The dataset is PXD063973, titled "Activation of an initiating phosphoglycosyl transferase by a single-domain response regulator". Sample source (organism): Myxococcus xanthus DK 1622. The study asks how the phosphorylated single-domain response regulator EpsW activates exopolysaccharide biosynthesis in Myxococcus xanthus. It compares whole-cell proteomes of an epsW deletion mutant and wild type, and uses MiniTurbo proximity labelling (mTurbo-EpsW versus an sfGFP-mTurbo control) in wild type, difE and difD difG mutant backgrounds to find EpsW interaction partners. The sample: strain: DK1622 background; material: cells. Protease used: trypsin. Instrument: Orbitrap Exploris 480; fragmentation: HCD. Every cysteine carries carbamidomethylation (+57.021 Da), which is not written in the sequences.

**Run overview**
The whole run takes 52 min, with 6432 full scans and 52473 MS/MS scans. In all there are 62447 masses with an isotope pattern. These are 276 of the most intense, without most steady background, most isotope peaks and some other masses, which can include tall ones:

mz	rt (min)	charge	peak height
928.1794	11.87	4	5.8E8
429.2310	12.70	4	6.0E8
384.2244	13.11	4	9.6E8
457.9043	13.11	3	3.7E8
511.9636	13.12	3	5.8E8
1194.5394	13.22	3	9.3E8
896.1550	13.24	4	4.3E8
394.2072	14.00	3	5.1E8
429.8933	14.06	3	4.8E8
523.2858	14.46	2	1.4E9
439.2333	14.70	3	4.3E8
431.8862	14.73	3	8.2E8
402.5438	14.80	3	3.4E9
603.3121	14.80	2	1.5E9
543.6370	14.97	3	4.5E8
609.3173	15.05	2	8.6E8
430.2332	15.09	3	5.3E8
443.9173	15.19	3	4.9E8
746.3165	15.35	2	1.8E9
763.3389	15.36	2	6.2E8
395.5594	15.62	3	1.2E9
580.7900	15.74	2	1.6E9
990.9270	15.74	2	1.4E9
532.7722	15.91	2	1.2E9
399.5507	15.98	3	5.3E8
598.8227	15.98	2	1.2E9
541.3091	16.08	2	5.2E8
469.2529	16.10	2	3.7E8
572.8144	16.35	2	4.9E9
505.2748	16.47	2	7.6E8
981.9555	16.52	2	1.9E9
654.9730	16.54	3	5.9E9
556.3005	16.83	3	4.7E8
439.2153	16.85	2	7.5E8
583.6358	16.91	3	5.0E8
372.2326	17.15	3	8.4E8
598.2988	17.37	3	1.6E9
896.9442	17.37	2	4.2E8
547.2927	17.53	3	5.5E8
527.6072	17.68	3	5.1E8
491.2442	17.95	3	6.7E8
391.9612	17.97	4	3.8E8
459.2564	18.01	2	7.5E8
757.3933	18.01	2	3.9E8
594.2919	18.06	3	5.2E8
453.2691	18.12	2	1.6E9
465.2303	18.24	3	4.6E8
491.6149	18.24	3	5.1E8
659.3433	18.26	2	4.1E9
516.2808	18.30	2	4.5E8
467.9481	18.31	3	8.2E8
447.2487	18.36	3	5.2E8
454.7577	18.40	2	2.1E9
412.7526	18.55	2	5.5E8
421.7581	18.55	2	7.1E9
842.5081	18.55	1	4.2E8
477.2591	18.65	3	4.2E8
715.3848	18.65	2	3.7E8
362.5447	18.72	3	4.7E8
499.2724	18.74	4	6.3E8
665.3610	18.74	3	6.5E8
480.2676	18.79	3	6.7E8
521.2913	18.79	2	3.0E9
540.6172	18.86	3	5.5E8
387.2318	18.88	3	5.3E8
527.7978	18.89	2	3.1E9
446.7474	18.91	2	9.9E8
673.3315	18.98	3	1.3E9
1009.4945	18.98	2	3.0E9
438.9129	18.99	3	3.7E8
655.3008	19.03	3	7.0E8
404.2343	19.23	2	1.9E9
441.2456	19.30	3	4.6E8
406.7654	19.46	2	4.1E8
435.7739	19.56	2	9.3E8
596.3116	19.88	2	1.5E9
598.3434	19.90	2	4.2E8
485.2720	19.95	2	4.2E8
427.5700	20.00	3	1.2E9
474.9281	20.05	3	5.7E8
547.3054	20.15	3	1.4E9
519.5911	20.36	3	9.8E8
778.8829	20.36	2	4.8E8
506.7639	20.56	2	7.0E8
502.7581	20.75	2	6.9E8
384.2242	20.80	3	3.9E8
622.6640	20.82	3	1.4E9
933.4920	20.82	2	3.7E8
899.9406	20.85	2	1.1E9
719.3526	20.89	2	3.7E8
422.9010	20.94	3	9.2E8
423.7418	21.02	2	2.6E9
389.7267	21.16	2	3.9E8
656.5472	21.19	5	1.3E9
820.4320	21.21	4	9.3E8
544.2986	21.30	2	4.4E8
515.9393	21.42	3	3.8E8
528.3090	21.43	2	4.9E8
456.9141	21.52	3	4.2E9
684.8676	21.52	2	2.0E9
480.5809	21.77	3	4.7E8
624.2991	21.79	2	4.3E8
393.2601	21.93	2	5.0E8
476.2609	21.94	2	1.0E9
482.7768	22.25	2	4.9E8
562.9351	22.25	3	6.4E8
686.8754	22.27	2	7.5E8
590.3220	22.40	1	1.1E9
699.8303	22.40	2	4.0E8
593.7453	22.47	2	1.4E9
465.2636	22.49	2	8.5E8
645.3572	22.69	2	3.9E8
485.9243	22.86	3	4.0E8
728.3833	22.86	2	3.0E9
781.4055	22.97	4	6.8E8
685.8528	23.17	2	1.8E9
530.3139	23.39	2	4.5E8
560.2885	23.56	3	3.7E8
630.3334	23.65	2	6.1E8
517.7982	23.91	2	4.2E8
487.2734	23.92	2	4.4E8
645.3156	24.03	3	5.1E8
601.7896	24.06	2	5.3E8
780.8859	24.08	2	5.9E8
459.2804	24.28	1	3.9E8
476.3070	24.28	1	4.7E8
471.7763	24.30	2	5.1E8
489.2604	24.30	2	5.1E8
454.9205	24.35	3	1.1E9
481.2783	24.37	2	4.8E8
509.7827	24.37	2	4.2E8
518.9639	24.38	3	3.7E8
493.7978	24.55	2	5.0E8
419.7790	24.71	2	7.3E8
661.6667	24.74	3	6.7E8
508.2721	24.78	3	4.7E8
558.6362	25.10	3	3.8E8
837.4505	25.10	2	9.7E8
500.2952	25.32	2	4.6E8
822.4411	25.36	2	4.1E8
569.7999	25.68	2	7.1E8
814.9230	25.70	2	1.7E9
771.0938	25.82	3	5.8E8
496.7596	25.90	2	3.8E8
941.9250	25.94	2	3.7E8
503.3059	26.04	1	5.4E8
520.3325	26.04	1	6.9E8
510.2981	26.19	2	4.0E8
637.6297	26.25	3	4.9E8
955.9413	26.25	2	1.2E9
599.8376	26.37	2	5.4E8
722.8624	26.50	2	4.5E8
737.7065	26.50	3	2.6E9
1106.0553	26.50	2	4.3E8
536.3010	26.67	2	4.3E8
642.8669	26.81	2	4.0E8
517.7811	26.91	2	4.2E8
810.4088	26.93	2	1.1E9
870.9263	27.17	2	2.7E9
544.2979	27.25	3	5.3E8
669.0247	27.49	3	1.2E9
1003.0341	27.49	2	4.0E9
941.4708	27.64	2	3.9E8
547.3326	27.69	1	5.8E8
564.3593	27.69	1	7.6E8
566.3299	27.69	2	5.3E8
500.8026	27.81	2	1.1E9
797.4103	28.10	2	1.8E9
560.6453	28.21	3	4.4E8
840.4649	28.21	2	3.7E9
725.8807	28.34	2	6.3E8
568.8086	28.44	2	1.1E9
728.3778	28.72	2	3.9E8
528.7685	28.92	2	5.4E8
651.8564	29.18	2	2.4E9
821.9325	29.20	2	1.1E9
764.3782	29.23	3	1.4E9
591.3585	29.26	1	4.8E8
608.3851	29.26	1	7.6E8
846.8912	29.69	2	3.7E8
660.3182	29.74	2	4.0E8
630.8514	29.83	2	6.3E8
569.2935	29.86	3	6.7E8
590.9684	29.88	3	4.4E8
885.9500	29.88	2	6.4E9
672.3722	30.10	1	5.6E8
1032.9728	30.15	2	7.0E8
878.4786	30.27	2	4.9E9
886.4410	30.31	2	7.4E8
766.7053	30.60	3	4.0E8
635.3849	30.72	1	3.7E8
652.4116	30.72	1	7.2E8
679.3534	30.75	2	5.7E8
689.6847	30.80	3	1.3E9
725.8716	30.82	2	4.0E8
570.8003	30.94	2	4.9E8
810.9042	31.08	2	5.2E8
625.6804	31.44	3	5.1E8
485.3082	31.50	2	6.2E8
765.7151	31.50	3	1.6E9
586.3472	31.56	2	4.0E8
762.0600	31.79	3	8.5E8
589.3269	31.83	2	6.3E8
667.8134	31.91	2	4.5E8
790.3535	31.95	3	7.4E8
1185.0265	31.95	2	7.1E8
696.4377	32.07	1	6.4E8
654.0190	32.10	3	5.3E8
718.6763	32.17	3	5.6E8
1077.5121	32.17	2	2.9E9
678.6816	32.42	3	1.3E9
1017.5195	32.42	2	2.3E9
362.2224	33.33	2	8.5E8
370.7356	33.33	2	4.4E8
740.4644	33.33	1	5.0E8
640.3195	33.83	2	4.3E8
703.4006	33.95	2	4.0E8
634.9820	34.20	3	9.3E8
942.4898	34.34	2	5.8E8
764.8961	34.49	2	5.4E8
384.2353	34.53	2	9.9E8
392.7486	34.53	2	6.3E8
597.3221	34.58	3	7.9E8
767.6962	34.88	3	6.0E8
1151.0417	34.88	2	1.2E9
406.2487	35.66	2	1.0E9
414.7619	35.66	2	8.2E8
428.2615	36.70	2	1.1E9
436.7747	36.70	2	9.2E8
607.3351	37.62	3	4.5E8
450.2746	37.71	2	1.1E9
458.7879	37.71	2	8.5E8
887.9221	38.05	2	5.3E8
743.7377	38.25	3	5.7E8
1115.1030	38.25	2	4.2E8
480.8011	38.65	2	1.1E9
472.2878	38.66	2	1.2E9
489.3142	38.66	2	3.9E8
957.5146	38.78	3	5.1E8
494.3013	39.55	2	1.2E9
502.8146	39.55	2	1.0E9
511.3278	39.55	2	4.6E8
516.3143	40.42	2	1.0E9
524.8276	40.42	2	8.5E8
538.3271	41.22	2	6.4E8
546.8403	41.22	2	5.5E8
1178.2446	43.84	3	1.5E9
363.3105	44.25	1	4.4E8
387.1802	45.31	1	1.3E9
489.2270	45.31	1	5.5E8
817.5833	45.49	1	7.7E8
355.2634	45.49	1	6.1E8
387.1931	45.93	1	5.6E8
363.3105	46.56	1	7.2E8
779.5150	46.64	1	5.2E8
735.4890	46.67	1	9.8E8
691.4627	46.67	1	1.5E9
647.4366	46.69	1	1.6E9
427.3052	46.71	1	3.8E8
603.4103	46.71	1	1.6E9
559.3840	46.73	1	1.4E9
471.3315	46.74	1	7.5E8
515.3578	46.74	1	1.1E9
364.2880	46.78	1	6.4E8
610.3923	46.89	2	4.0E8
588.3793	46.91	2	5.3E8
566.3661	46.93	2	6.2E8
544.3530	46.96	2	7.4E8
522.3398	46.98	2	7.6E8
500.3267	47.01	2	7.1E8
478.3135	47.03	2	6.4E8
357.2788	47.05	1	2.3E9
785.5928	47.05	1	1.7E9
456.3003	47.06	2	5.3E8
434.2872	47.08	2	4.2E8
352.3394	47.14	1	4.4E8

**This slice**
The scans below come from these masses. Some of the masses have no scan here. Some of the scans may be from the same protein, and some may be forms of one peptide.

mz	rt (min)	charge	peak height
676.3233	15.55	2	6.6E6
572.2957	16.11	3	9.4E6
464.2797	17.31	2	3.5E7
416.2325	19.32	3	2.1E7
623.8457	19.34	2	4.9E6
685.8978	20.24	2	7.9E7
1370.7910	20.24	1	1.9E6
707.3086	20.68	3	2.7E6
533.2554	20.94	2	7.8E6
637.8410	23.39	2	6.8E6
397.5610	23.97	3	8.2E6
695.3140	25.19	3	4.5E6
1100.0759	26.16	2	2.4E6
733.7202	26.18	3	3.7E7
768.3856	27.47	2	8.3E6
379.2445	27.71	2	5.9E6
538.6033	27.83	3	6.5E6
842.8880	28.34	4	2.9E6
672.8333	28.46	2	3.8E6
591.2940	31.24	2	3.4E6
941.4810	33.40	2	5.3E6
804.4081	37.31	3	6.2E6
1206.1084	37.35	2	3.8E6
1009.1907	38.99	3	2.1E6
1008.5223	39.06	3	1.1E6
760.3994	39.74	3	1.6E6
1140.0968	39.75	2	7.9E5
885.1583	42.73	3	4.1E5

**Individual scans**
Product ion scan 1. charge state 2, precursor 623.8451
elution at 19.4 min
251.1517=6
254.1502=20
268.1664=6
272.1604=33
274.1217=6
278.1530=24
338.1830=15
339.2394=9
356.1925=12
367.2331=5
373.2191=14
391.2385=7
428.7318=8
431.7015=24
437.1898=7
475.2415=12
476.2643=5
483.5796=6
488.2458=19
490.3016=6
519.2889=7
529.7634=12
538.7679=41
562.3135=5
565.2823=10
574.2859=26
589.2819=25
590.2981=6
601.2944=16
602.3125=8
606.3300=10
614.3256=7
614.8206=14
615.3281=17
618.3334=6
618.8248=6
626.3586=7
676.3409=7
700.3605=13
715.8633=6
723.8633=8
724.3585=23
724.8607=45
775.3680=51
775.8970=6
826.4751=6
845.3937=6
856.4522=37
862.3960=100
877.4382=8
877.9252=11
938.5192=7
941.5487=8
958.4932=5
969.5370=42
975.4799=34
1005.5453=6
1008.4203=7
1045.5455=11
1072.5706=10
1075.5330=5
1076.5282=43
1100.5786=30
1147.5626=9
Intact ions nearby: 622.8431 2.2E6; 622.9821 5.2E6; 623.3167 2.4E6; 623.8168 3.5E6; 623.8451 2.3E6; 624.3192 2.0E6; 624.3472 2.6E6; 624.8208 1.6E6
Best match: INRLETELMK, 0.90
Source protein: Peptidase, M16 (Pitrilysin) family (MXAN_1623, Q1DBU8)
Fragment matches: y2 (278.1530); y3 (391.2385); b5 (626.3586); b7 (856.4522); b7 2+ (428.7318); b8 (969.5370); b9 (1100.5786); b8-H2O 2+ (476.2643); a8 (941.5487); p-NH3 2+ (615.3281)

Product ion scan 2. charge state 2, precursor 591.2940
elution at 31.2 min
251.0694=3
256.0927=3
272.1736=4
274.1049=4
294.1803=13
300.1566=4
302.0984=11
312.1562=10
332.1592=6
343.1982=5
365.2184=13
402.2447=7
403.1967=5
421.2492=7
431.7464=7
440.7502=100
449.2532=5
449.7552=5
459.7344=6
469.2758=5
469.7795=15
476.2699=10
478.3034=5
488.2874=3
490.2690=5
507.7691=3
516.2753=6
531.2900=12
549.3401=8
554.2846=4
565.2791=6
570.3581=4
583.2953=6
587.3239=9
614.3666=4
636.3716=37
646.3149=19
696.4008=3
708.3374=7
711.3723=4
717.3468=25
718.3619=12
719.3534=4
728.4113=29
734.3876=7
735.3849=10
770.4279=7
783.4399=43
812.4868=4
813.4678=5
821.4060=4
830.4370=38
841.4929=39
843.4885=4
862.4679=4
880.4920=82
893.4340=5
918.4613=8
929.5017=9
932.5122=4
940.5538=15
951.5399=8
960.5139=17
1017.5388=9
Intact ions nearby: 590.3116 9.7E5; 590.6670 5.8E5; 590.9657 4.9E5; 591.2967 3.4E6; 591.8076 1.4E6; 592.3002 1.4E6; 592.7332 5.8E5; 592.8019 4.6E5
Best match: DDAPFSALAFK, 0.99
Source protein: Elongation factor G 2 (fusA2, Q1D777)
Fragment matches: y2 (294.1803); y3 (365.2184); y4 (478.3034); y5 (549.3401); y6 (636.3716); y7 (783.4399); y8 (880.4920); y8 2+ (440.7502); y9 2+ (476.2699); b3 (302.0984); y8-H2O 2+ (431.7464); a3 (274.1049); internal-PFS (332.1592); internal-SALA (343.1982); internal-APFS (403.1967)
Likely co-fragmented peptide: KGPIFANIVLADEINR (3+), giving y3 (402.2447); y4 (531.2900); b6 (614.3666); y5 (646.3149); b7 (728.4113); y7 (830.4370); b8 (841.4929); y8 (929.5017)

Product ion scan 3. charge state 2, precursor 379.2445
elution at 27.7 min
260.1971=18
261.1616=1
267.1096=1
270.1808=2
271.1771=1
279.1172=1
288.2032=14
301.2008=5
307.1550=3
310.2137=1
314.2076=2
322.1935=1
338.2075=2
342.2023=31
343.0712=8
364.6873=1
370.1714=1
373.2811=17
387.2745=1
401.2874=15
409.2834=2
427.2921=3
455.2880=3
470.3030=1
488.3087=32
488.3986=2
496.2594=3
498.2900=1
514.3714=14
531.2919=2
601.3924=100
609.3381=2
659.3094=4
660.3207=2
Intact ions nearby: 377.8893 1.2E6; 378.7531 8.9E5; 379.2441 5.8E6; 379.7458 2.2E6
Best match: GVIDLLK, 0.90
Source protein: Elongation factor G 2 (fusA2, Q1D777)
Fragment matches: y2 (260.1971); y3 (373.2811); y4 (488.3087); y5 (601.3924); y5 2+ (301.2008); b3 (270.1808); b5 (498.2900); internal-IDL (342.2023); internal-IDLL (455.2880)

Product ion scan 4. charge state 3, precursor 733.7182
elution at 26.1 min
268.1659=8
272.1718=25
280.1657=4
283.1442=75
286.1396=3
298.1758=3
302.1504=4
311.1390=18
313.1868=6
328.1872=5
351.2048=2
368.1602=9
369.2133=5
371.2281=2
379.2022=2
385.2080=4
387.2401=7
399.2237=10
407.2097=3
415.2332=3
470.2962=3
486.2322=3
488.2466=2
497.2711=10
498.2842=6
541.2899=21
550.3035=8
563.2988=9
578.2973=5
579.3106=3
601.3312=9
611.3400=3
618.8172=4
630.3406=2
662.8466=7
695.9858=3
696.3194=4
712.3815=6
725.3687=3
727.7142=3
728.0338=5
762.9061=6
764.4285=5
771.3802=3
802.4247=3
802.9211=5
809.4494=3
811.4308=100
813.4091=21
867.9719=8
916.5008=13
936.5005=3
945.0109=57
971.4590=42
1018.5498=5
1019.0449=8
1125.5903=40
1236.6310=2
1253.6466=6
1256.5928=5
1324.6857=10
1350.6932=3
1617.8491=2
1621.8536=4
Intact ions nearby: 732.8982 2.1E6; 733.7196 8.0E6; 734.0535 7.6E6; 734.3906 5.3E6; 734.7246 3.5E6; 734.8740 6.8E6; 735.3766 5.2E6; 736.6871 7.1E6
Best match: YFGPLPTVAQPSKPDISEPR, 0.99
Source protein: Peptidase, M16 (Pitrilysin) family (MXAN_1623, Q1DBU8)
Fragment matches: y2 (272.1718); y4 (488.2466); y5 (601.3312); y7 (813.4091); y7 2+ (407.2097); y10 (1125.5903); y10 2+ (563.2988); y11 (1253.6466); y12 (1324.6857); y12 2+ (662.8466); y13 2+ (712.3815); y14 2+ (762.9061); y15 (1621.8536); y15 2+ (811.4308); y16 2+ (867.9719); y17 2+ (916.5008); y17 3+ (611.3400); y18 2+ (945.0109); y18 3+ (630.3406); y19 2+ (1018.5498); b2 (311.1390); b3 (368.1602); b5 (578.2973); y11-NH3 (1236.6310); y11-NH3 2+ (618.8172); y15-H2O 2+ (802.4247); y15-NH3 2+ (802.9211); y18-NH3 2+ (936.5005); a2 (283.1442); a5 (550.3035); p-H2O 3+ (727.7142); internal-GPL (268.1659); internal-PTV-H2O (280.1657); internal-PTV (298.1758); internal-FGP (302.1504); internal-PSK (313.1868); internal-PTVA (369.2133); internal-FGPL (415.2332); internal-PTVAQ (497.2711); y19 2+ iso1 (1019.0449)

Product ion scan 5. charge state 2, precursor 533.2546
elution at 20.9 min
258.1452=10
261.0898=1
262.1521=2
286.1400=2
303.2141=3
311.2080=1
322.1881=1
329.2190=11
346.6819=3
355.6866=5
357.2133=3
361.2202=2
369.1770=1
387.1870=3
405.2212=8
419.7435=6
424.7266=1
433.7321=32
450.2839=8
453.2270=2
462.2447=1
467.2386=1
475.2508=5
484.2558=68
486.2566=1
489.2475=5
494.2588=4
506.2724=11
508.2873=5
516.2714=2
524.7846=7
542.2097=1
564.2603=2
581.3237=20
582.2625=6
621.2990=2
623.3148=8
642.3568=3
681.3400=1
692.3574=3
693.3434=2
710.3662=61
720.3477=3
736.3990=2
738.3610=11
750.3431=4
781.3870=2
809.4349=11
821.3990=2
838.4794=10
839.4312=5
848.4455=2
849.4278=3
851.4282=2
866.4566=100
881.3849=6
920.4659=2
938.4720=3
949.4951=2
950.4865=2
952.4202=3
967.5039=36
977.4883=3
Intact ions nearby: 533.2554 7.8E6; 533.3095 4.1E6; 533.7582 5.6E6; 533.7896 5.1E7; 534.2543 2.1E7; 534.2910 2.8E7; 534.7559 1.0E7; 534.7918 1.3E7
Best match: LAMEDPSFR, 0.90
Source protein: Elongation factor G 2 (fusA2, Q1D777)
Fragment matches: y2 (322.1881); y4 (506.2724); y5 (621.2990); y6 (750.3431); y7 (881.3849); y8 (952.4202); y4-NH3 (489.2475)
Likely co-fragmented peptide: ESDLDFVSR (2+), giving y2 (262.1521); y3 (361.2202); y4 (508.2873); y5 (623.3148); y6 (736.3990); y7 (851.4282)

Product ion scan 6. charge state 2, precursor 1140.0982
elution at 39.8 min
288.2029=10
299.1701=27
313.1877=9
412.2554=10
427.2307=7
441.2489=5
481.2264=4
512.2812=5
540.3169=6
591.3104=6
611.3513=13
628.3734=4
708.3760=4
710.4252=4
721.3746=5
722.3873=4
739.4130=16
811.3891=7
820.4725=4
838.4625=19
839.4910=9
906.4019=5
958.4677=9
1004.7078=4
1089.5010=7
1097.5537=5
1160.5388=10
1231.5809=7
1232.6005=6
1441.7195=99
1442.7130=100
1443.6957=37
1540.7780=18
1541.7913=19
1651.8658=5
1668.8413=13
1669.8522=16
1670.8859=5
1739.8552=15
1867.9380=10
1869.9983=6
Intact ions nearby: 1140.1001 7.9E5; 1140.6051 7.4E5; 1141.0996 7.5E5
Best match: VQAIQAQVPLAAMFGYSTDLR, 0.99
Source protein: Elongation factor G 2 (fusA2, Q1D777)
Fragment matches: y2 (288.2029); y5 (591.3104); y7 (811.3891); y8 (958.4677); y9 (1089.5010); y10 (1160.5388); y11 (1231.5809); y13 (1441.7195); y13 2+ (721.3746); y14 (1540.7780); y15 (1668.8413); y16 (1739.8552); y17 (1867.9380); b3 (299.1701); b4 (412.2554); b5 (540.3169); b6 (611.3513); b7 (739.4130); b8 (838.4625); b7-NH3 (722.3873); b8-H2O (820.4725); b16-H2O (1670.8859); internal-QAI (313.1877); internal-QAQV (427.2307); internal-QAIQ (441.2489); y13 iso1 (1442.7130); y14 iso1 (1541.7913); y15 iso1 (1669.8522)

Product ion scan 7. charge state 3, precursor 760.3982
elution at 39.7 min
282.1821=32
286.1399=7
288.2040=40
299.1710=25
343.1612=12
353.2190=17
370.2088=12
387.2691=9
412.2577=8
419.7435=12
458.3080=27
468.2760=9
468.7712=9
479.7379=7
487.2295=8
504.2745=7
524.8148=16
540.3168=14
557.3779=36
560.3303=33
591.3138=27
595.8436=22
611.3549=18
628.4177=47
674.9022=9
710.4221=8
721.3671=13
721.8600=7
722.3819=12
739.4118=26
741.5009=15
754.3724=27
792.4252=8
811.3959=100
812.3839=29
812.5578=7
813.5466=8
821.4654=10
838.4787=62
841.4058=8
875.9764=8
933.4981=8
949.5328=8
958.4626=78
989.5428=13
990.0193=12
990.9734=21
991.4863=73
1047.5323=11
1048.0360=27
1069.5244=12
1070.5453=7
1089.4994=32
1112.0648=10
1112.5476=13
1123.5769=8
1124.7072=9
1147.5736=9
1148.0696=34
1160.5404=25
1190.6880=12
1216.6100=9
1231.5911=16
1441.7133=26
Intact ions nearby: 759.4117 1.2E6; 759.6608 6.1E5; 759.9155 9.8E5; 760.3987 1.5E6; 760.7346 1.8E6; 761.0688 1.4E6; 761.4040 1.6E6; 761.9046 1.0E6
The same neutral mass as scan 6, at another charge and at about the same time. The peaks in common include scan 6's y5, y7, y8, y9, y10, y11, y13 and y13 2+.
Best match: VQAIQAQVPLAAMFGYSTDLR, 0.99
Source protein: Elongation factor G 2 (fusA2, Q1D777)
Fragment matches: y2 (288.2040); y4 (504.2745); y5 (591.3138); y6 (754.3724); y7 (811.3959); y8 (958.4626); y8 2+ (479.7379); y9 (1089.4994); y10 (1160.5404); y11 (1231.5911); y13 (1441.7133); y13 2+ (721.3671); b3 (299.1710); b4 (412.2577); b5 (540.3168); b6 (611.3549); b7 (739.4118); b8 (838.4787); b12 (1190.6880); b7-NH3 (722.3819); b8-NH3 (821.4654); internal-PLA (282.1821); internal-PLAA (353.2190)
Likely co-fragmented peptide: IVGETGGKDFIVAHPSAADDLEALAVAIVR (4+), giving y3 (387.2691); y4 (458.3080); y5 (557.3779); y6 (628.4177); y7 (741.5009)

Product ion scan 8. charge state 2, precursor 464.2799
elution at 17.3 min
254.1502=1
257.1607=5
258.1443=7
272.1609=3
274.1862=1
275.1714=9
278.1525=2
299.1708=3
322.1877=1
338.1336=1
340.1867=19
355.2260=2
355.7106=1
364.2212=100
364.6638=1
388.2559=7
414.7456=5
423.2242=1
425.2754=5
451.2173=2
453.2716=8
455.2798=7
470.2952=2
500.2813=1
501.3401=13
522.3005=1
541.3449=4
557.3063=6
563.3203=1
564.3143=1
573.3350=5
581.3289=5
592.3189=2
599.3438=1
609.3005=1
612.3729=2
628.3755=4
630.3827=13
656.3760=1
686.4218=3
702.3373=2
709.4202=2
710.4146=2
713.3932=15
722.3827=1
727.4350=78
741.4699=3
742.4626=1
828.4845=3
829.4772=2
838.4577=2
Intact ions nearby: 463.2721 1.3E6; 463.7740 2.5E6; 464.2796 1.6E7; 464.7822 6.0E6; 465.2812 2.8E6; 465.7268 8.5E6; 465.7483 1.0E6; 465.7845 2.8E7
Best match: VTPELIQK, 0.99
Source protein: Peptidase, M16 (Pitrilysin) family (MXAN_1623, Q1DBU8)
Fragment matches: y2 (275.1714); y3 (388.2559); y4 (501.3401); y5 (630.3827); y6 (727.4350); y6 2+ (364.2212); y7 (828.4845); y7 2+ (414.7456); y2-H2O (257.1607); y2-NH3 (258.1443); y5-H2O (612.3729); y6-H2O (709.4202); y6-NH3 (710.4146); y6-NH3 2+ (355.7106); internal-PEL (340.1867); internal-PELI (453.2716); internal-PELIQ (581.3289)

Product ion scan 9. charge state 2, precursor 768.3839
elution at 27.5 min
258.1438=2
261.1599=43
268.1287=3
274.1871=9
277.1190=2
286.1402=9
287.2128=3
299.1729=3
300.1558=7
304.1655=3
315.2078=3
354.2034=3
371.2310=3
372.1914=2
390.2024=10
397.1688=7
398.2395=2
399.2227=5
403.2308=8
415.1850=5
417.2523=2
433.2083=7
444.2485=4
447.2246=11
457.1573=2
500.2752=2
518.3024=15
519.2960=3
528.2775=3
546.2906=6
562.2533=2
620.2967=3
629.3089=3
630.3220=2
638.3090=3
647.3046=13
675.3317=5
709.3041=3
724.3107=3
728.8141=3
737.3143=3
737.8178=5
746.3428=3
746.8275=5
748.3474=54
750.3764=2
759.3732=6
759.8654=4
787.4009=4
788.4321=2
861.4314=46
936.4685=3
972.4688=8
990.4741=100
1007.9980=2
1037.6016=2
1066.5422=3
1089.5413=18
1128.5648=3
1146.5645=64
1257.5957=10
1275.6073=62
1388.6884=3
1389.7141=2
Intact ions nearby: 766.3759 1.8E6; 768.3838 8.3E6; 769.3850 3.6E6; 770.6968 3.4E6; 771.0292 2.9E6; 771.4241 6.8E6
Best match: FLEGVELTEDEVR, 0.99
Source protein: Elongation factor G 2 (fusA2, Q1D777)
Fragment matches: y2 (274.1871); y3 (403.2308); y5 (647.3046); y6 (748.3474); y7 (861.4314); y8 (990.4741); y9 (1089.5413); y10 (1146.5645); y11 (1275.6073); y11 2+ (638.3090); y12 (1388.6884); b2 (261.1599); b3 (390.2024); b4 (447.2246); b5 (546.2906); b6 (675.3317); y8-H2O (972.4688); y11-H2O (1257.5957); b3-H2O (372.1914); b5-H2O (528.2775); p-H2O 2+ (759.3732); p-NH3 2+ (759.8654); internal-EGV-H2O (268.1287); internal-EGV (286.1402); internal-LEG (300.1558); internal-LEGV (399.2227); internal-EGVE (415.1850)

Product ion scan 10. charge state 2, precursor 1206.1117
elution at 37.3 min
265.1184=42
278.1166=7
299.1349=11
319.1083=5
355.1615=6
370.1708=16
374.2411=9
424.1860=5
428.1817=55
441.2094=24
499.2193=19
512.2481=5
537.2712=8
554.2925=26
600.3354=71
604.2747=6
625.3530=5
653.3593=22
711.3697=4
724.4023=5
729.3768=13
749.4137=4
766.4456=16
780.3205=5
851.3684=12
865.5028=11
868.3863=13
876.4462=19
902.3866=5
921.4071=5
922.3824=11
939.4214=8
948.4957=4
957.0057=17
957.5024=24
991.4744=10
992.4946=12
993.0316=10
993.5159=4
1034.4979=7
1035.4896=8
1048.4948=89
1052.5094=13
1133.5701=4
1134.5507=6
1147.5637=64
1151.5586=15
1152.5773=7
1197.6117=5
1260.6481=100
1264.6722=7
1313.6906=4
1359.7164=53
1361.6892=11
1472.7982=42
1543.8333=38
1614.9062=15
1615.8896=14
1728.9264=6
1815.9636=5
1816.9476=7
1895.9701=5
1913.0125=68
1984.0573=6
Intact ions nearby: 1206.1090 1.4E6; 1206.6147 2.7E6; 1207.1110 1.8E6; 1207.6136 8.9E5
Best match: TYYAPSNAALVIVGDFEPEQVK, 0.99
Source protein: Peptidase, M16 (Pitrilysin) family (MXAN_1623, Q1DBU8)
Fragment matches: y3 (374.2411); y5 (600.3354); y6 (729.3768); y7 (876.4462); y8 (991.4744); y9 (1048.4948); y10 (1147.5637); y11 (1260.6481); y12 (1359.7164); y13 (1472.7982); y14 (1543.8333); y16 (1728.9264); y17 (1815.9636); y18 (1913.0125); y18 2+ (957.0057); y19 (1984.0573); b2 (265.1184); b3 (428.1817); b4 (499.2193); b8 (868.3863); b9 (939.4214); b10 (1052.5094); y6-H2O (711.3697); y18-NH3 (1895.9701); y18-NH3 2+ (948.4957); b7-NH3 (780.3205); b9-H2O (921.4071); b10-H2O (1034.4979); b11-H2O (1133.5701); b11-NH3 (1134.5507); internal-PSN (299.1349); internal-PEQ (355.1615); internal-APSN (370.1708); internal-PSNAA (441.2094); internal-PSNAAL (554.2925); y18 2+ iso1 (957.5024)

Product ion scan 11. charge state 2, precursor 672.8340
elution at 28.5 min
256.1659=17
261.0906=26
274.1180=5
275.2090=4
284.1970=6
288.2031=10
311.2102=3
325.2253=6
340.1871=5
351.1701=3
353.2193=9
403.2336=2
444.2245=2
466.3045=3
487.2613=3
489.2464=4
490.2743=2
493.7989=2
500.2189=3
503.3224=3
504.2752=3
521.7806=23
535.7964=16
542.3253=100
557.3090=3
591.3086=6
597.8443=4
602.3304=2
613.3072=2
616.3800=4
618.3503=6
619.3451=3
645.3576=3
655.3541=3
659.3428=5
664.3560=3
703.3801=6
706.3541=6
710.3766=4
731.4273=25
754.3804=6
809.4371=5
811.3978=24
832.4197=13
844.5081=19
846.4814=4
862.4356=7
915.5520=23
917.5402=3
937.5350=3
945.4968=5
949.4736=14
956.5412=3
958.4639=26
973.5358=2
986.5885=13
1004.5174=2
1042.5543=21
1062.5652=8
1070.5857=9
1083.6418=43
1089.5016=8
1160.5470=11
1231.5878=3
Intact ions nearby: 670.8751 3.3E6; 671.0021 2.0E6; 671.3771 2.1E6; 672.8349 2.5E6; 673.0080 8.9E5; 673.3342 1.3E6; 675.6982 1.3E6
Relative to scan 7, the neutral mass is about 934.52 Da lighter. Recurring here: that scan's y4, y5, y6, y7, y8, y9, y10 and y11. Moved by the same mass: that scan's b12 to 256.1659 (b3 here).
Best match: LAAMFGYSTDLR, 0.99
Source protein: Elongation factor G 2 (fusA2, Q1D777)
Fragment matches: y2 (288.2031); y3 (403.2336); y4 (504.2752); y5 (591.3086); y6 (754.3804); y7 (811.3978); y8 (958.4639); y9 (1089.5016); y10 (1160.5470); y11 (1231.5878); b3 (256.1659)

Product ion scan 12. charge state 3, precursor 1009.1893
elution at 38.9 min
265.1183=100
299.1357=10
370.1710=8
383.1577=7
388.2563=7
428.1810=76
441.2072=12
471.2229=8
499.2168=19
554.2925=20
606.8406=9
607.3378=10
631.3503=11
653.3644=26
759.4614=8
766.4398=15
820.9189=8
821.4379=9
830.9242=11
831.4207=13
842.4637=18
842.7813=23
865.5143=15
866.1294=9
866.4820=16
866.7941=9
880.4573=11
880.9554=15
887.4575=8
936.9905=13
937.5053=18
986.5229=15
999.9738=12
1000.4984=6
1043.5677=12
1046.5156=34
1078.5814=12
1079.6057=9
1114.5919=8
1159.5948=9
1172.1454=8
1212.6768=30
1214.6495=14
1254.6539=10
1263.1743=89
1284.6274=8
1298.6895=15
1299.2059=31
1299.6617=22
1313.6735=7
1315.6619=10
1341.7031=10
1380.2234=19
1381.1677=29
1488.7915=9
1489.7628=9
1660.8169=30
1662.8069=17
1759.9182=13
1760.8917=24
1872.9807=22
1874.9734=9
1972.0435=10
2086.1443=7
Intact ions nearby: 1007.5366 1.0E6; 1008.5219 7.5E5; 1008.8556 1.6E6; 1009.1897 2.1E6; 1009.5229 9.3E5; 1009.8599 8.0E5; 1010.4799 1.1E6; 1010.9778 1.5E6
Best match: TYYAPSNAALVIVGDFEPEQVKGWIQK via the M+2 peak, 0.99
Source protein: Peptidase, M16 (Pitrilysin) family (MXAN_1623, Q1DBU8)
Fragment matches: y3 (388.2563); y5 (631.3503); y6 (759.4614); y10 (1212.6768); y10 2+ (606.8406); y11 (1341.7031); y12 (1488.7915); y14 (1660.8169); y14 2+ (830.9242); y15 (1759.9182); y15 2+ (880.4573); y16 (1872.9807); y16 2+ (936.9905); y17 (1972.0435); y17 2+ (986.5229); y19 2+ (1078.5814); y22 2+ (1214.6495); y23 2+ (1263.1743); y24 2+ (1298.6895); y24 3+ (866.1294); y25 2+ (1380.2234); b2 (265.1183); b3 (428.1810); b4 (499.2168); y23-NH3 2+ (1254.6539); a4 (471.2229); internal-PSN (299.1357); internal-APSN (370.1710); internal-PSNAA (441.2072); internal-PSNAAL (554.2925); y10 2+ iso1 (607.3378); y14 2+ iso1 (831.4207); y15 2+ iso1 (880.9554)

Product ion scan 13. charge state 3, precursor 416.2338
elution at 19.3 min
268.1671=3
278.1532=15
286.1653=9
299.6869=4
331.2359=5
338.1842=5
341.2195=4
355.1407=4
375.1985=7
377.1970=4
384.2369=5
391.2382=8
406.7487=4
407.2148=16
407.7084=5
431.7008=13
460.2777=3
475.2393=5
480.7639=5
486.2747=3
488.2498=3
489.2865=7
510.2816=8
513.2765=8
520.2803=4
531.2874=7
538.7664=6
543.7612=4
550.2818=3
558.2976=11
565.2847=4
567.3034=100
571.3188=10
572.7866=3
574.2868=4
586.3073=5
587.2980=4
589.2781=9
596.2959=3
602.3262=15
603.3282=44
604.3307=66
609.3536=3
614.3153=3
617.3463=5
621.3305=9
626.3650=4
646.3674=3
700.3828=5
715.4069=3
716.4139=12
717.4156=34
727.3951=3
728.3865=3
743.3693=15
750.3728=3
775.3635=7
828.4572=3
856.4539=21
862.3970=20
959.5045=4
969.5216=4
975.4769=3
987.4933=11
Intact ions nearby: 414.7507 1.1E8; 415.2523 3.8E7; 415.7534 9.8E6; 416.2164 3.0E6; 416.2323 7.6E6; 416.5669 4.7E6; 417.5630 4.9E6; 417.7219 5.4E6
Same neutral mass as scan 1, in a different charge state and at about the same time. Shared peaks include scan 1's b5, b7, y2 and y3.
Best match: INRLETELMK, 0.99
Source protein: Peptidase, M16 (Pitrilysin) family (MXAN_1623, Q1DBU8)
Fragment matches: y2 (278.1532); y3 (391.2382); y4 (520.2803); y5 (621.3305); y6 (750.3728); y8 2+ (510.2816); y9 2+ (567.3034); b3 (384.2369); b5 (626.3650); b7 (856.4539); y9-H2O 2+ (558.2976); a7 (828.4572); internal-NRLE (513.2765)
Likely co-fragmented peptide: VATLSWNHYR (3+), giving y2 (338.1842); y3 (475.2393); y5 (775.3635); y6 (862.3970); y7 (975.4769)

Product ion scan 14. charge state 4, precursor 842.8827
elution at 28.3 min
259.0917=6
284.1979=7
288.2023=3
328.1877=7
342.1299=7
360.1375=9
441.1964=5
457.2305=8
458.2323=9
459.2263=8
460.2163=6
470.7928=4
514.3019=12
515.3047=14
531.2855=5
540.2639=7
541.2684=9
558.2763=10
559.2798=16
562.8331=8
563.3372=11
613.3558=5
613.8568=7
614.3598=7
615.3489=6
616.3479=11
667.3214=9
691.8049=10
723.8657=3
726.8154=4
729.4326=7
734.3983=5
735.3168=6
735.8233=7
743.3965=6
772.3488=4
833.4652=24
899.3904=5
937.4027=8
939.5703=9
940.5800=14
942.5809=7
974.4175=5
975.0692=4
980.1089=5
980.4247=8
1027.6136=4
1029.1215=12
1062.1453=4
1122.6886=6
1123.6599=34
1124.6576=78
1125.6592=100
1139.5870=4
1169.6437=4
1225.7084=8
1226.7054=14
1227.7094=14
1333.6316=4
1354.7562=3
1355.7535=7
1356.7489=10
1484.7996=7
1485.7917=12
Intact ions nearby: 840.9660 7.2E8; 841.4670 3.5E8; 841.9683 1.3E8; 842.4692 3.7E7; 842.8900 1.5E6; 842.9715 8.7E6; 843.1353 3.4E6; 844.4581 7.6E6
Best match: ALVFQDSEQGSHYEESDIPEEFKEAADAAR, 0.60
Source protein: Elongation factor G 2 (fusA2, Q1D777), if the peptide is right
Fragment matches: y12 (1333.6316); y12 2+ (667.3214); y13 2+ (723.8657); y25 3+ (937.4027); y26 3+ (980.1089); y27 3+ (1029.1215); y28 3+ (1062.1453); b3 (284.1979)

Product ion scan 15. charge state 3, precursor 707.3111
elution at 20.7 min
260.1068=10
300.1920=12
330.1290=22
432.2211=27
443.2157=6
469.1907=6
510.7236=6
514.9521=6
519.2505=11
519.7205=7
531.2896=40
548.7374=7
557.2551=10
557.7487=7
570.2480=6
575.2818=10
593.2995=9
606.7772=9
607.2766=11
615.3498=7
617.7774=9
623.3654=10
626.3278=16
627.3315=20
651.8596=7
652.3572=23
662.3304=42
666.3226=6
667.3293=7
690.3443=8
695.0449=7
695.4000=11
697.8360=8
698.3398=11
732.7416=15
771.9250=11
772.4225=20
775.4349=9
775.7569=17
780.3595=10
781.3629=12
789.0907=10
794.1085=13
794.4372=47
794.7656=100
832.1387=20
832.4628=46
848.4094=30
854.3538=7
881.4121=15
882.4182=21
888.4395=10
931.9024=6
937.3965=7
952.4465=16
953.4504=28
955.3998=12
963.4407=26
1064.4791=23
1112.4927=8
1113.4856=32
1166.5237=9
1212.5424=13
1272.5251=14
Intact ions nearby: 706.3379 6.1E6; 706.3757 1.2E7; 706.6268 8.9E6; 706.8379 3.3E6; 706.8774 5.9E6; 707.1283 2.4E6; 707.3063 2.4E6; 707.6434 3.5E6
Best match: MGEVHEGNTTTDWMVQER, 0.90
Source protein: Elongation factor G 2 (fusA2, Q1D777)
Fragment matches: y3 (432.2211); y4 (531.2896); y5 (662.3304); y6 (848.4094); y7 (963.4407); y8 (1064.4791); b8 (854.3538); b9 (955.3998); b12 (1272.5251); b9-H2O (937.3965); b9-H2O 2+ (469.1907); b10-H2O 2+ (519.7205); b11-H2O 2+ (570.2480)

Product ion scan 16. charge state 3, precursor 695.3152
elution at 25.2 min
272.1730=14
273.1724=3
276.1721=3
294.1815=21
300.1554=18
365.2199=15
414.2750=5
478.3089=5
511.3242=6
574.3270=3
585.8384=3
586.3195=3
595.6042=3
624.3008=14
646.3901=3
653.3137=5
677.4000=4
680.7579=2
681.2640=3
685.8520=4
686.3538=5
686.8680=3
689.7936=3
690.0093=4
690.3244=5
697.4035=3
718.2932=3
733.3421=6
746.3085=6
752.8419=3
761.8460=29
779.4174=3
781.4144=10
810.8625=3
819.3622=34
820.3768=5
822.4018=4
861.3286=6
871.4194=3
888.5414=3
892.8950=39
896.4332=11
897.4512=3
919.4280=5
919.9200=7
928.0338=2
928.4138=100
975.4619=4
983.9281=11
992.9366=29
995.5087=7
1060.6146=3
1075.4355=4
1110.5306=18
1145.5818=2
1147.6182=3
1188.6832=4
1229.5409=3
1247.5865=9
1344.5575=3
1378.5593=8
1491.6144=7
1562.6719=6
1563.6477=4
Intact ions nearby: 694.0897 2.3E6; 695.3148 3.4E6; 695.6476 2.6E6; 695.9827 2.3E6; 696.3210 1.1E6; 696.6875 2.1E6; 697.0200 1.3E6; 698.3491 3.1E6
Best match: VEAFDGSMHDVDSSEIAFK, 0.99
Source protein: Elongation factor G 2 (fusA2, Q1D777)
Fragment matches: y2 (294.1815); y3 (365.2199); y4 (478.3089); y7 (781.4144); y8 (896.4332); y9 (995.5087); y10 (1110.5306); y11 (1247.5865); y11 2+ (624.3008); y13 2+ (733.3421); y14 2+ (761.8460); y15 2+ (819.3622); y16 2+ (892.8950); y17 2+ (928.4138); y18 2+ (992.9366); b3 (300.1554); y2-H2O (276.1721); y14-H2O 2+ (752.8419); y18-H2O 2+ (983.9281)

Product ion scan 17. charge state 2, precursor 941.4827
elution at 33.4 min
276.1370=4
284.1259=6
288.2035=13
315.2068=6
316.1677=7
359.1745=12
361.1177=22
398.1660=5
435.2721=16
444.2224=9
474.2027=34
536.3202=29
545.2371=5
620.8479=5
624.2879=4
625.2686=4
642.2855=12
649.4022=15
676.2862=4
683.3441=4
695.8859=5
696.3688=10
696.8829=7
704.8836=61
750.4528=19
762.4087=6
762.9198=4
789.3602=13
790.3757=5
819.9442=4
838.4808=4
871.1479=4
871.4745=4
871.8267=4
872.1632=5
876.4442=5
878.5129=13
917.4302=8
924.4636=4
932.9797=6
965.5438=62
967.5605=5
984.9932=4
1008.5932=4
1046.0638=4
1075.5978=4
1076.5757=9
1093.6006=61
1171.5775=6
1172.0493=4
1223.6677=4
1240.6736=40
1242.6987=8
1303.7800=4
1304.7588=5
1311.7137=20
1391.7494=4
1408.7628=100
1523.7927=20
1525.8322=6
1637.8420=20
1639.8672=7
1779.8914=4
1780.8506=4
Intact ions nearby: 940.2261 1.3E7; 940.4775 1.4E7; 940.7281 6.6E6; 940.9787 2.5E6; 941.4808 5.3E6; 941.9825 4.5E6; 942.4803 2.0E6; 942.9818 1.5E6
Best match: IMNDPAFQSQTLTFLR, 0.99
Source protein: Elongation factor G 2 (fusA2, Q1D777)
Fragment matches: y2 (288.2035); y3 (435.2721); y4 (536.3202); y5 (649.4022); y6 (750.4528); y7 (878.5129); y8 (965.5438); y9 (1093.6006); y10 (1240.6736); y10 2+ (620.8479); y11 (1311.7137); y12 (1408.7628); y12 2+ (704.8836); y13 (1523.7927); y14 (1637.8420); b3 (359.1745); b4 (474.2027); b6 (642.2855); b7 (789.3602); b8 (917.4302); y9-H2O (1075.5978); y9-NH3 (1076.5757); y12-NH3 (1391.7494); y12-H2O 2+ (695.8859); y12-NH3 2+ (696.3688); b6-H2O (624.2879); b6-NH3 (625.2686); p-NH3 2+ (932.9797); internal-FQ (276.1370); internal-DPA (284.1259); internal-PAF (316.1677); internal-MND (361.1177); internal-NDPA (398.1660); internal-PAFQ (444.2224)

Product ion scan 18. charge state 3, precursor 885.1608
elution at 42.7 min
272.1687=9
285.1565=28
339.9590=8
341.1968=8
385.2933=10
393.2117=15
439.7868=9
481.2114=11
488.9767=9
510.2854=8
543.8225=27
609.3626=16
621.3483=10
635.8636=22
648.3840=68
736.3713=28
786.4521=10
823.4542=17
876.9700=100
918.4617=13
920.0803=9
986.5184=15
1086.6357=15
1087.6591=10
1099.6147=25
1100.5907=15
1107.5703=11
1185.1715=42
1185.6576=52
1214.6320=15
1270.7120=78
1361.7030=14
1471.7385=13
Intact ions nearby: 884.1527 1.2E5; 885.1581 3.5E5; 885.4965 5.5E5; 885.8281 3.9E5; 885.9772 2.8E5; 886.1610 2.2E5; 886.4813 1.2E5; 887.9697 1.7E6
Best match: GVQPLLDAVVDYLPSPLEVPPIHGK, 0.60
Source protein: Elongation factor G 2 (fusA2, Q1D777), if the peptide is right
Fragment matches: y3 (341.1968); y6 (648.3840); y10 (1086.6357); y10 2+ (543.8225); y12 (1270.7120); y12 2+ (635.8636); y22 2+ (1185.1715); b3 (285.1565); internal-PLLDAV (609.3626)

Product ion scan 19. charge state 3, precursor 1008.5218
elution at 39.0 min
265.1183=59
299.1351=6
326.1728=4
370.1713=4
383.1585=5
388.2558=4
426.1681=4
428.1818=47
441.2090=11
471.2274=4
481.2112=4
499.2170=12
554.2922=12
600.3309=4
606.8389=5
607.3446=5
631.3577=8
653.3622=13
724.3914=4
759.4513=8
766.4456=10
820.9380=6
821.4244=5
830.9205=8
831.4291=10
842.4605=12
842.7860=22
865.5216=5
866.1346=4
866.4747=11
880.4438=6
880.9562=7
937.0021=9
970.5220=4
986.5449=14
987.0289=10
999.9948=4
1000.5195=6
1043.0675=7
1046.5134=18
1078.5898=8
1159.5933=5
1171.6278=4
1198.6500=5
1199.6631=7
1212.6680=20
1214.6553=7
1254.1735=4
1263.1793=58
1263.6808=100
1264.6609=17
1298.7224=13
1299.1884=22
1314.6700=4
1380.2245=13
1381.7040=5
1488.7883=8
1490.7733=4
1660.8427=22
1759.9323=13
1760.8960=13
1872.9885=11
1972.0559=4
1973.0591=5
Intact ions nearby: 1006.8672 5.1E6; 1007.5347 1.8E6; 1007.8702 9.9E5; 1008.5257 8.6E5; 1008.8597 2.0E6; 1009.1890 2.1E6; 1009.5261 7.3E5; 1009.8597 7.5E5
Compared with scan 10, the neutral mass is about 612.33 Da heavier. Recurring here: that scan's b2, b3 and b4. Shifted by that mass: that scan's y5 to 1212.6680 (y10 here), y7 to 1488.7883 (y12 here), y9 to 1660.8427 (y14 here), y11 to 1872.9885 (y16 here), y12 to 1972.0559 (y17 here).
Best match: TYYAPSNAALVIVGDFEPEQVKGWIQK, 0.99
Source protein: Peptidase, M16 (Pitrilysin) family (MXAN_1623, Q1DBU8)
Fragment matches: y3 (388.2558); y5 (631.3577); y6 (759.4513); y10 (1212.6680); y10 2+ (606.8389); y12 (1488.7883); y14 (1660.8427); y14 2+ (830.9205); y15 2+ (880.4438); y16 (1872.9885); y16 2+ (937.0021); y17 (1972.0559); y17 2+ (986.5449); y18 2+ (1043.0675); y19 2+ (1078.5898); y22 2+ (1214.6553); y23 2+ (1263.1793); y24 3+ (866.1346); y25 2+ (1380.2245); b2 (265.1183); b3 (428.1818); b4 (499.2170); b12 (1264.6609); y23-H2O 2+ (1254.1735); b4-H2O (481.2112); a4 (471.2274); internal-PSN (299.1351); internal-APSN (370.1713); internal-PSNAA (441.2090); internal-PSNAAL (554.2922); y10 2+ iso1 (607.3446); y14 2+ iso1 (831.4291); y24 3+ iso1 (866.4747); y23 2+ iso1 (1263.6808); y17 iso1 (1973.0591)

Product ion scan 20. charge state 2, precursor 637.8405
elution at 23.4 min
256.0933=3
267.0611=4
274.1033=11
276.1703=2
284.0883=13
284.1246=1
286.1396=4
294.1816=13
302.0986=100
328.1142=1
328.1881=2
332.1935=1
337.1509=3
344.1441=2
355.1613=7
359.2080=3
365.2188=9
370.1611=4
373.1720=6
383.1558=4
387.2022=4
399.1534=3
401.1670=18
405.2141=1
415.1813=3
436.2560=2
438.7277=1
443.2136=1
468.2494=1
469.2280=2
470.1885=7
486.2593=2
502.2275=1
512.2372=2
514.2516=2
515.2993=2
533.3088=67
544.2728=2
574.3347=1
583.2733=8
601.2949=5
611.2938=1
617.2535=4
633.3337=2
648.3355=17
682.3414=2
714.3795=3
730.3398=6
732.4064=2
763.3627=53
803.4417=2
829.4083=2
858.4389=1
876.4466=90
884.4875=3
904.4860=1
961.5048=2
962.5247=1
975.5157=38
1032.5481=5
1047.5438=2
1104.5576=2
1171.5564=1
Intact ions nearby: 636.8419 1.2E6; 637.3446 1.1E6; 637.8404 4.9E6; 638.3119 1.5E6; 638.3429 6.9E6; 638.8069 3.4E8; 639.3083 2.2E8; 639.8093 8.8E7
Best match: LEAGTAVWNSVK, 0.90
Source protein: Elongation factor G 2 (fusA2, Q1D777)
Fragment matches: y5 (633.3337); y6 (732.4064); y7 (803.4417); y8 (904.4860); y9 (961.5048); y10 (1032.5481)
Likely co-fragmented peptide: DGEVLDDPAAFK (2+), giving y2 (294.1816); b3 (302.0986); y3 (365.2188); b4 (401.1670); y4 (436.2560); b5 (514.2516); y5 (533.3088); y6 (648.3355); y7 (763.3627); y8 (876.4466); y9 (975.5157); y10 (1104.5576)

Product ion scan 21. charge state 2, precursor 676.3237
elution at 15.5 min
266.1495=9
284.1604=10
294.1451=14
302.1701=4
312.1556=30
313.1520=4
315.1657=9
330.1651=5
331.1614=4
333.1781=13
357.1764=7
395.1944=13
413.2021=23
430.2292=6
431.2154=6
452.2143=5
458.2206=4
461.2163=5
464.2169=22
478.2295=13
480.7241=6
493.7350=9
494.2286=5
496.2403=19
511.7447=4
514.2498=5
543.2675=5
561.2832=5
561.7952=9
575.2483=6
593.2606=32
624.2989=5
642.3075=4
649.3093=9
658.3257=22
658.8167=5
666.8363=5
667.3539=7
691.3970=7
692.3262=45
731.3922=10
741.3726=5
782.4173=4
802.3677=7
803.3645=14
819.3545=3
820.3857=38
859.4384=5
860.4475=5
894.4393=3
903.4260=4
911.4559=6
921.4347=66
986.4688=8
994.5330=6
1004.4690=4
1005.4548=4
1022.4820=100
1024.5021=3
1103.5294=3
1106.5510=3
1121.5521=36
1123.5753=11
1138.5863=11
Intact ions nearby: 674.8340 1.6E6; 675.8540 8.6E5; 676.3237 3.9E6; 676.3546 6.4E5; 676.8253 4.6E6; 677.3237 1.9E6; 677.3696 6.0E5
Best match: ETVTTQVEMEGK, 0.99
Source protein: Elongation factor G 2 (fusA2, Q1D777)
Fragment matches: y3 (333.1781); y4 (464.2169); y5 (593.2606); y6 (692.3262); y7 (820.3857); y8 (921.4347); y8 2+ (461.2163); y9 (1022.4820); y9 2+ (511.7447); y10 (1121.5521); y10 2+ (561.2832); b3 (330.1651); b4 (431.2154); y3-H2O (315.1657); y5-H2O (575.2483); y7-NH3 (803.3645); y8-H2O (903.4260); y8-H2O 2+ (452.2143); y9-H2O (1004.4690); y9-NH3 (1005.4548); y10-H2O (1103.5294); b3-H2O (312.1556); b4-H2O (413.2021); b5-H2O (514.2498); b6-H2O (642.3075); b7-H2O (741.3726); a3 (302.1701); internal-TTQ-H2O (313.1520); internal-TTQ (331.1614); internal-QVE (357.1764); internal-VTTQ (430.2292)

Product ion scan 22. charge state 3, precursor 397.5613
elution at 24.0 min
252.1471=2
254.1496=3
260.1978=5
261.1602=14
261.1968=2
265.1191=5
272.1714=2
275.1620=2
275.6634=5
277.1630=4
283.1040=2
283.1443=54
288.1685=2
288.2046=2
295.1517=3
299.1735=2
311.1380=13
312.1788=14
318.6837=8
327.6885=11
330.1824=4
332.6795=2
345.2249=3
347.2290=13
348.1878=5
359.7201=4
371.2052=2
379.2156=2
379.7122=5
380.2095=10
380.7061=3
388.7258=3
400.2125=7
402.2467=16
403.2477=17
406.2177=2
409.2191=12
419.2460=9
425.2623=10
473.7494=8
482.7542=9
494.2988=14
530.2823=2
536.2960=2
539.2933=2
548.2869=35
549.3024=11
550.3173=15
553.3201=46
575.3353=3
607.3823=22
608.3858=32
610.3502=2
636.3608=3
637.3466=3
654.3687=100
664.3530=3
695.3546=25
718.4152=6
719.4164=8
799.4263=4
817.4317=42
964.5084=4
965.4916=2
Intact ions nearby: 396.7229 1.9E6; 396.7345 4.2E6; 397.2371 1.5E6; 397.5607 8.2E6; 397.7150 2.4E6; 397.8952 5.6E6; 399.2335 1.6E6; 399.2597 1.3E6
Best match: ILFYTGAIHR, 0.99
Source protein: Elongation factor G 2 (fusA2, Q1D777)
Fragment matches: y2 (312.1788); y3 (425.2623); y5 (553.3201); y5 2+ (277.1630); y6 (654.3687); y6 2+ (327.6885); y7 (817.4317); y7 2+ (409.2191); y8 (964.5084); y8 2+ (482.7542); y9 2+ (539.2933); y2-NH3 (295.1517); y5-NH3 (536.2960); y6-H2O (636.3608); y6-NH3 (637.3466); y6-H2O 2+ (318.6837); y7-H2O (799.4263); y7-H2O 2+ (400.2125); y8-H2O 2+ (473.7494); internal-LF (261.1602); internal-YT (265.1191); internal-FY-CO (283.1443); internal-FY (311.1380)

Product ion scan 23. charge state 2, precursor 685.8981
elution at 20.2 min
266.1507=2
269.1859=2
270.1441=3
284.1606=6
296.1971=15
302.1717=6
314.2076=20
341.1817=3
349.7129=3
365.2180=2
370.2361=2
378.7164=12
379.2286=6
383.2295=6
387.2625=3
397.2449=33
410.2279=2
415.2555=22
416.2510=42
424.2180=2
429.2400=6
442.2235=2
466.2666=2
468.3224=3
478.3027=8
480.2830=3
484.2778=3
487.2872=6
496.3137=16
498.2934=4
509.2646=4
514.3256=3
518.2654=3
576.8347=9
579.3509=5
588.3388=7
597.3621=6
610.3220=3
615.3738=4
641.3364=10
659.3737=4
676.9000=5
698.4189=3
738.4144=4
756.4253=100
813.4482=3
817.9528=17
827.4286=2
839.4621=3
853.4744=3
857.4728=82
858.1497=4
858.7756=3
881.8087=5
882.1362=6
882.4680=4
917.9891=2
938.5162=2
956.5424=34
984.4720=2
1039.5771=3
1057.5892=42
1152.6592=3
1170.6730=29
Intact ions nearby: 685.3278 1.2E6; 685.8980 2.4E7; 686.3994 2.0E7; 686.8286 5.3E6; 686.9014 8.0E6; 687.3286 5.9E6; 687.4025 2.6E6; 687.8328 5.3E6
Best match: TVLTVTPATAPATK, 0.99
Source protein: Peptidase, M16 (Pitrilysin) family (MXAN_1623, Q1DBU8)
Fragment matches: y4 (416.2510); y5 (487.2872); y6 (588.3388); y7 (659.3737); y8 (756.4253); y8 2+ (378.7164); y9 (857.4728); y9 2+ (429.2400); y10 (956.5424); y11 (1057.5892); y12 (1170.6730); b3 (314.2076); b4 (415.2555); b5 (514.3256); b6 (615.3738); y3-NH3 (302.1717); y8-H2O (738.4144); y9-H2O (839.4621); y11-H2O (1039.5771); y12-H2O (1152.6592); y12-H2O 2+ (576.8347); b3-H2O (296.1971); b4-H2O (397.2449); b5-H2O (496.3137); b6-H2O (597.3621); a4 (387.2625); p-H2O 2+ (676.9000); internal-TPA (270.1441); internal-PATA (341.1817)

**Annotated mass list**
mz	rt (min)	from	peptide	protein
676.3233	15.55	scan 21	ETVTTQVEMEGK	fusA2
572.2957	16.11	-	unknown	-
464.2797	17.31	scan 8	VTPELIQK	Peptidase, M16 (Pitrilysin) family (Q1DBU8)
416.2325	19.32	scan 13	INRLETELMK	Peptidase, M16 (Pitrilysin) family (Q1DBU8)
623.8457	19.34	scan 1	INRLETELMK	Peptidase, M16 (Pitrilysin) family (Q1DBU8)
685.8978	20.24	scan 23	TVLTVTPATAPATK	Peptidase, M16 (Pitrilysin) family (Q1DBU8)
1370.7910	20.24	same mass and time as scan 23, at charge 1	TVLTVTPATAPATK	Peptidase, M16 (Pitrilysin) family (Q1DBU8)
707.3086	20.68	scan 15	MGEVHEGNTTTDWMVQER	fusA2
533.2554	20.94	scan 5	LAMEDPSFR	fusA2
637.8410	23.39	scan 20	LEAGTAVWNSVK	fusA2
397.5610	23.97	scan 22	ILFYTGAIHR	fusA2
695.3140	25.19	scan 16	VEAFDGSMHDVDSSEIAFK	fusA2
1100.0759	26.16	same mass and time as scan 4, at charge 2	YFGPLPTVAQPSKPDISEPR	Peptidase, M16 (Pitrilysin) family (Q1DBU8)
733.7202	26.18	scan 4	YFGPLPTVAQPSKPDISEPR	Peptidase, M16 (Pitrilysin) family (Q1DBU8)
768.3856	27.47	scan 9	FLEGVELTEDEVR	fusA2
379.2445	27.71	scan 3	GVIDLLK	fusA2
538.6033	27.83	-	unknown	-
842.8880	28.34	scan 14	ALVFQDSEQGSHYEESDIPEEFKEAADAAR (uncertain)	fusA2, if the peptide is right
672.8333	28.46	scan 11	LAAMFGYSTDLR	fusA2
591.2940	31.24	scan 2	DDAPFSALAFK	fusA2
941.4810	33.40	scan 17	IMNDPAFQSQTLTFLR	fusA2
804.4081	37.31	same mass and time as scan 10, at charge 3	TYYAPSNAALVIVGDFEPEQVK	Peptidase, M16 (Pitrilysin) family (Q1DBU8)
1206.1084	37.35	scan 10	TYYAPSNAALVIVGDFEPEQVK	Peptidase, M16 (Pitrilysin) family (Q1DBU8)
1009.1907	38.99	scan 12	TYYAPSNAALVIVGDFEPEQVKGWIQK via the M+2 peak	Peptidase, M16 (Pitrilysin) family (Q1DBU8)
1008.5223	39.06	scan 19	TYYAPSNAALVIVGDFEPEQVKGWIQK	Peptidase, M16 (Pitrilysin) family (Q1DBU8)
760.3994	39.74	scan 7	VQAIQAQVPLAAMFGYSTDLR	fusA2
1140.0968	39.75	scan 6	VQAIQAQVPLAAMFGYSTDLR	fusA2
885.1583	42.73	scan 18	GVQPLLDAVVDYLPSPLEVPPIHGK (uncertain)	fusA2, if the peptide is right

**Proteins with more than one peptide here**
- Scans 1, 4, 8, 10, 12, 13, 19 and 23: 6 peptides of Peptidase, M16 (Pitrilysin) family (MXAN_1623, Q1DBU8). These scans cover residues 226-272, 432-449 and 461-474 of its 478 residues.
- Scans 2, 3, 5, 6, 7, 9, 11, 15, 16, 17, 20, 21 and 22: 12 peptides of Elongation factor G 2 (fusA2, Q1D777). These scans cover residues 30-57, 178-184, 234-246, 308-334, 340-351, 435-443, 489-500, 569-587 and 645-665 of its 691 residues. Scans 14 and 18 may belong here too.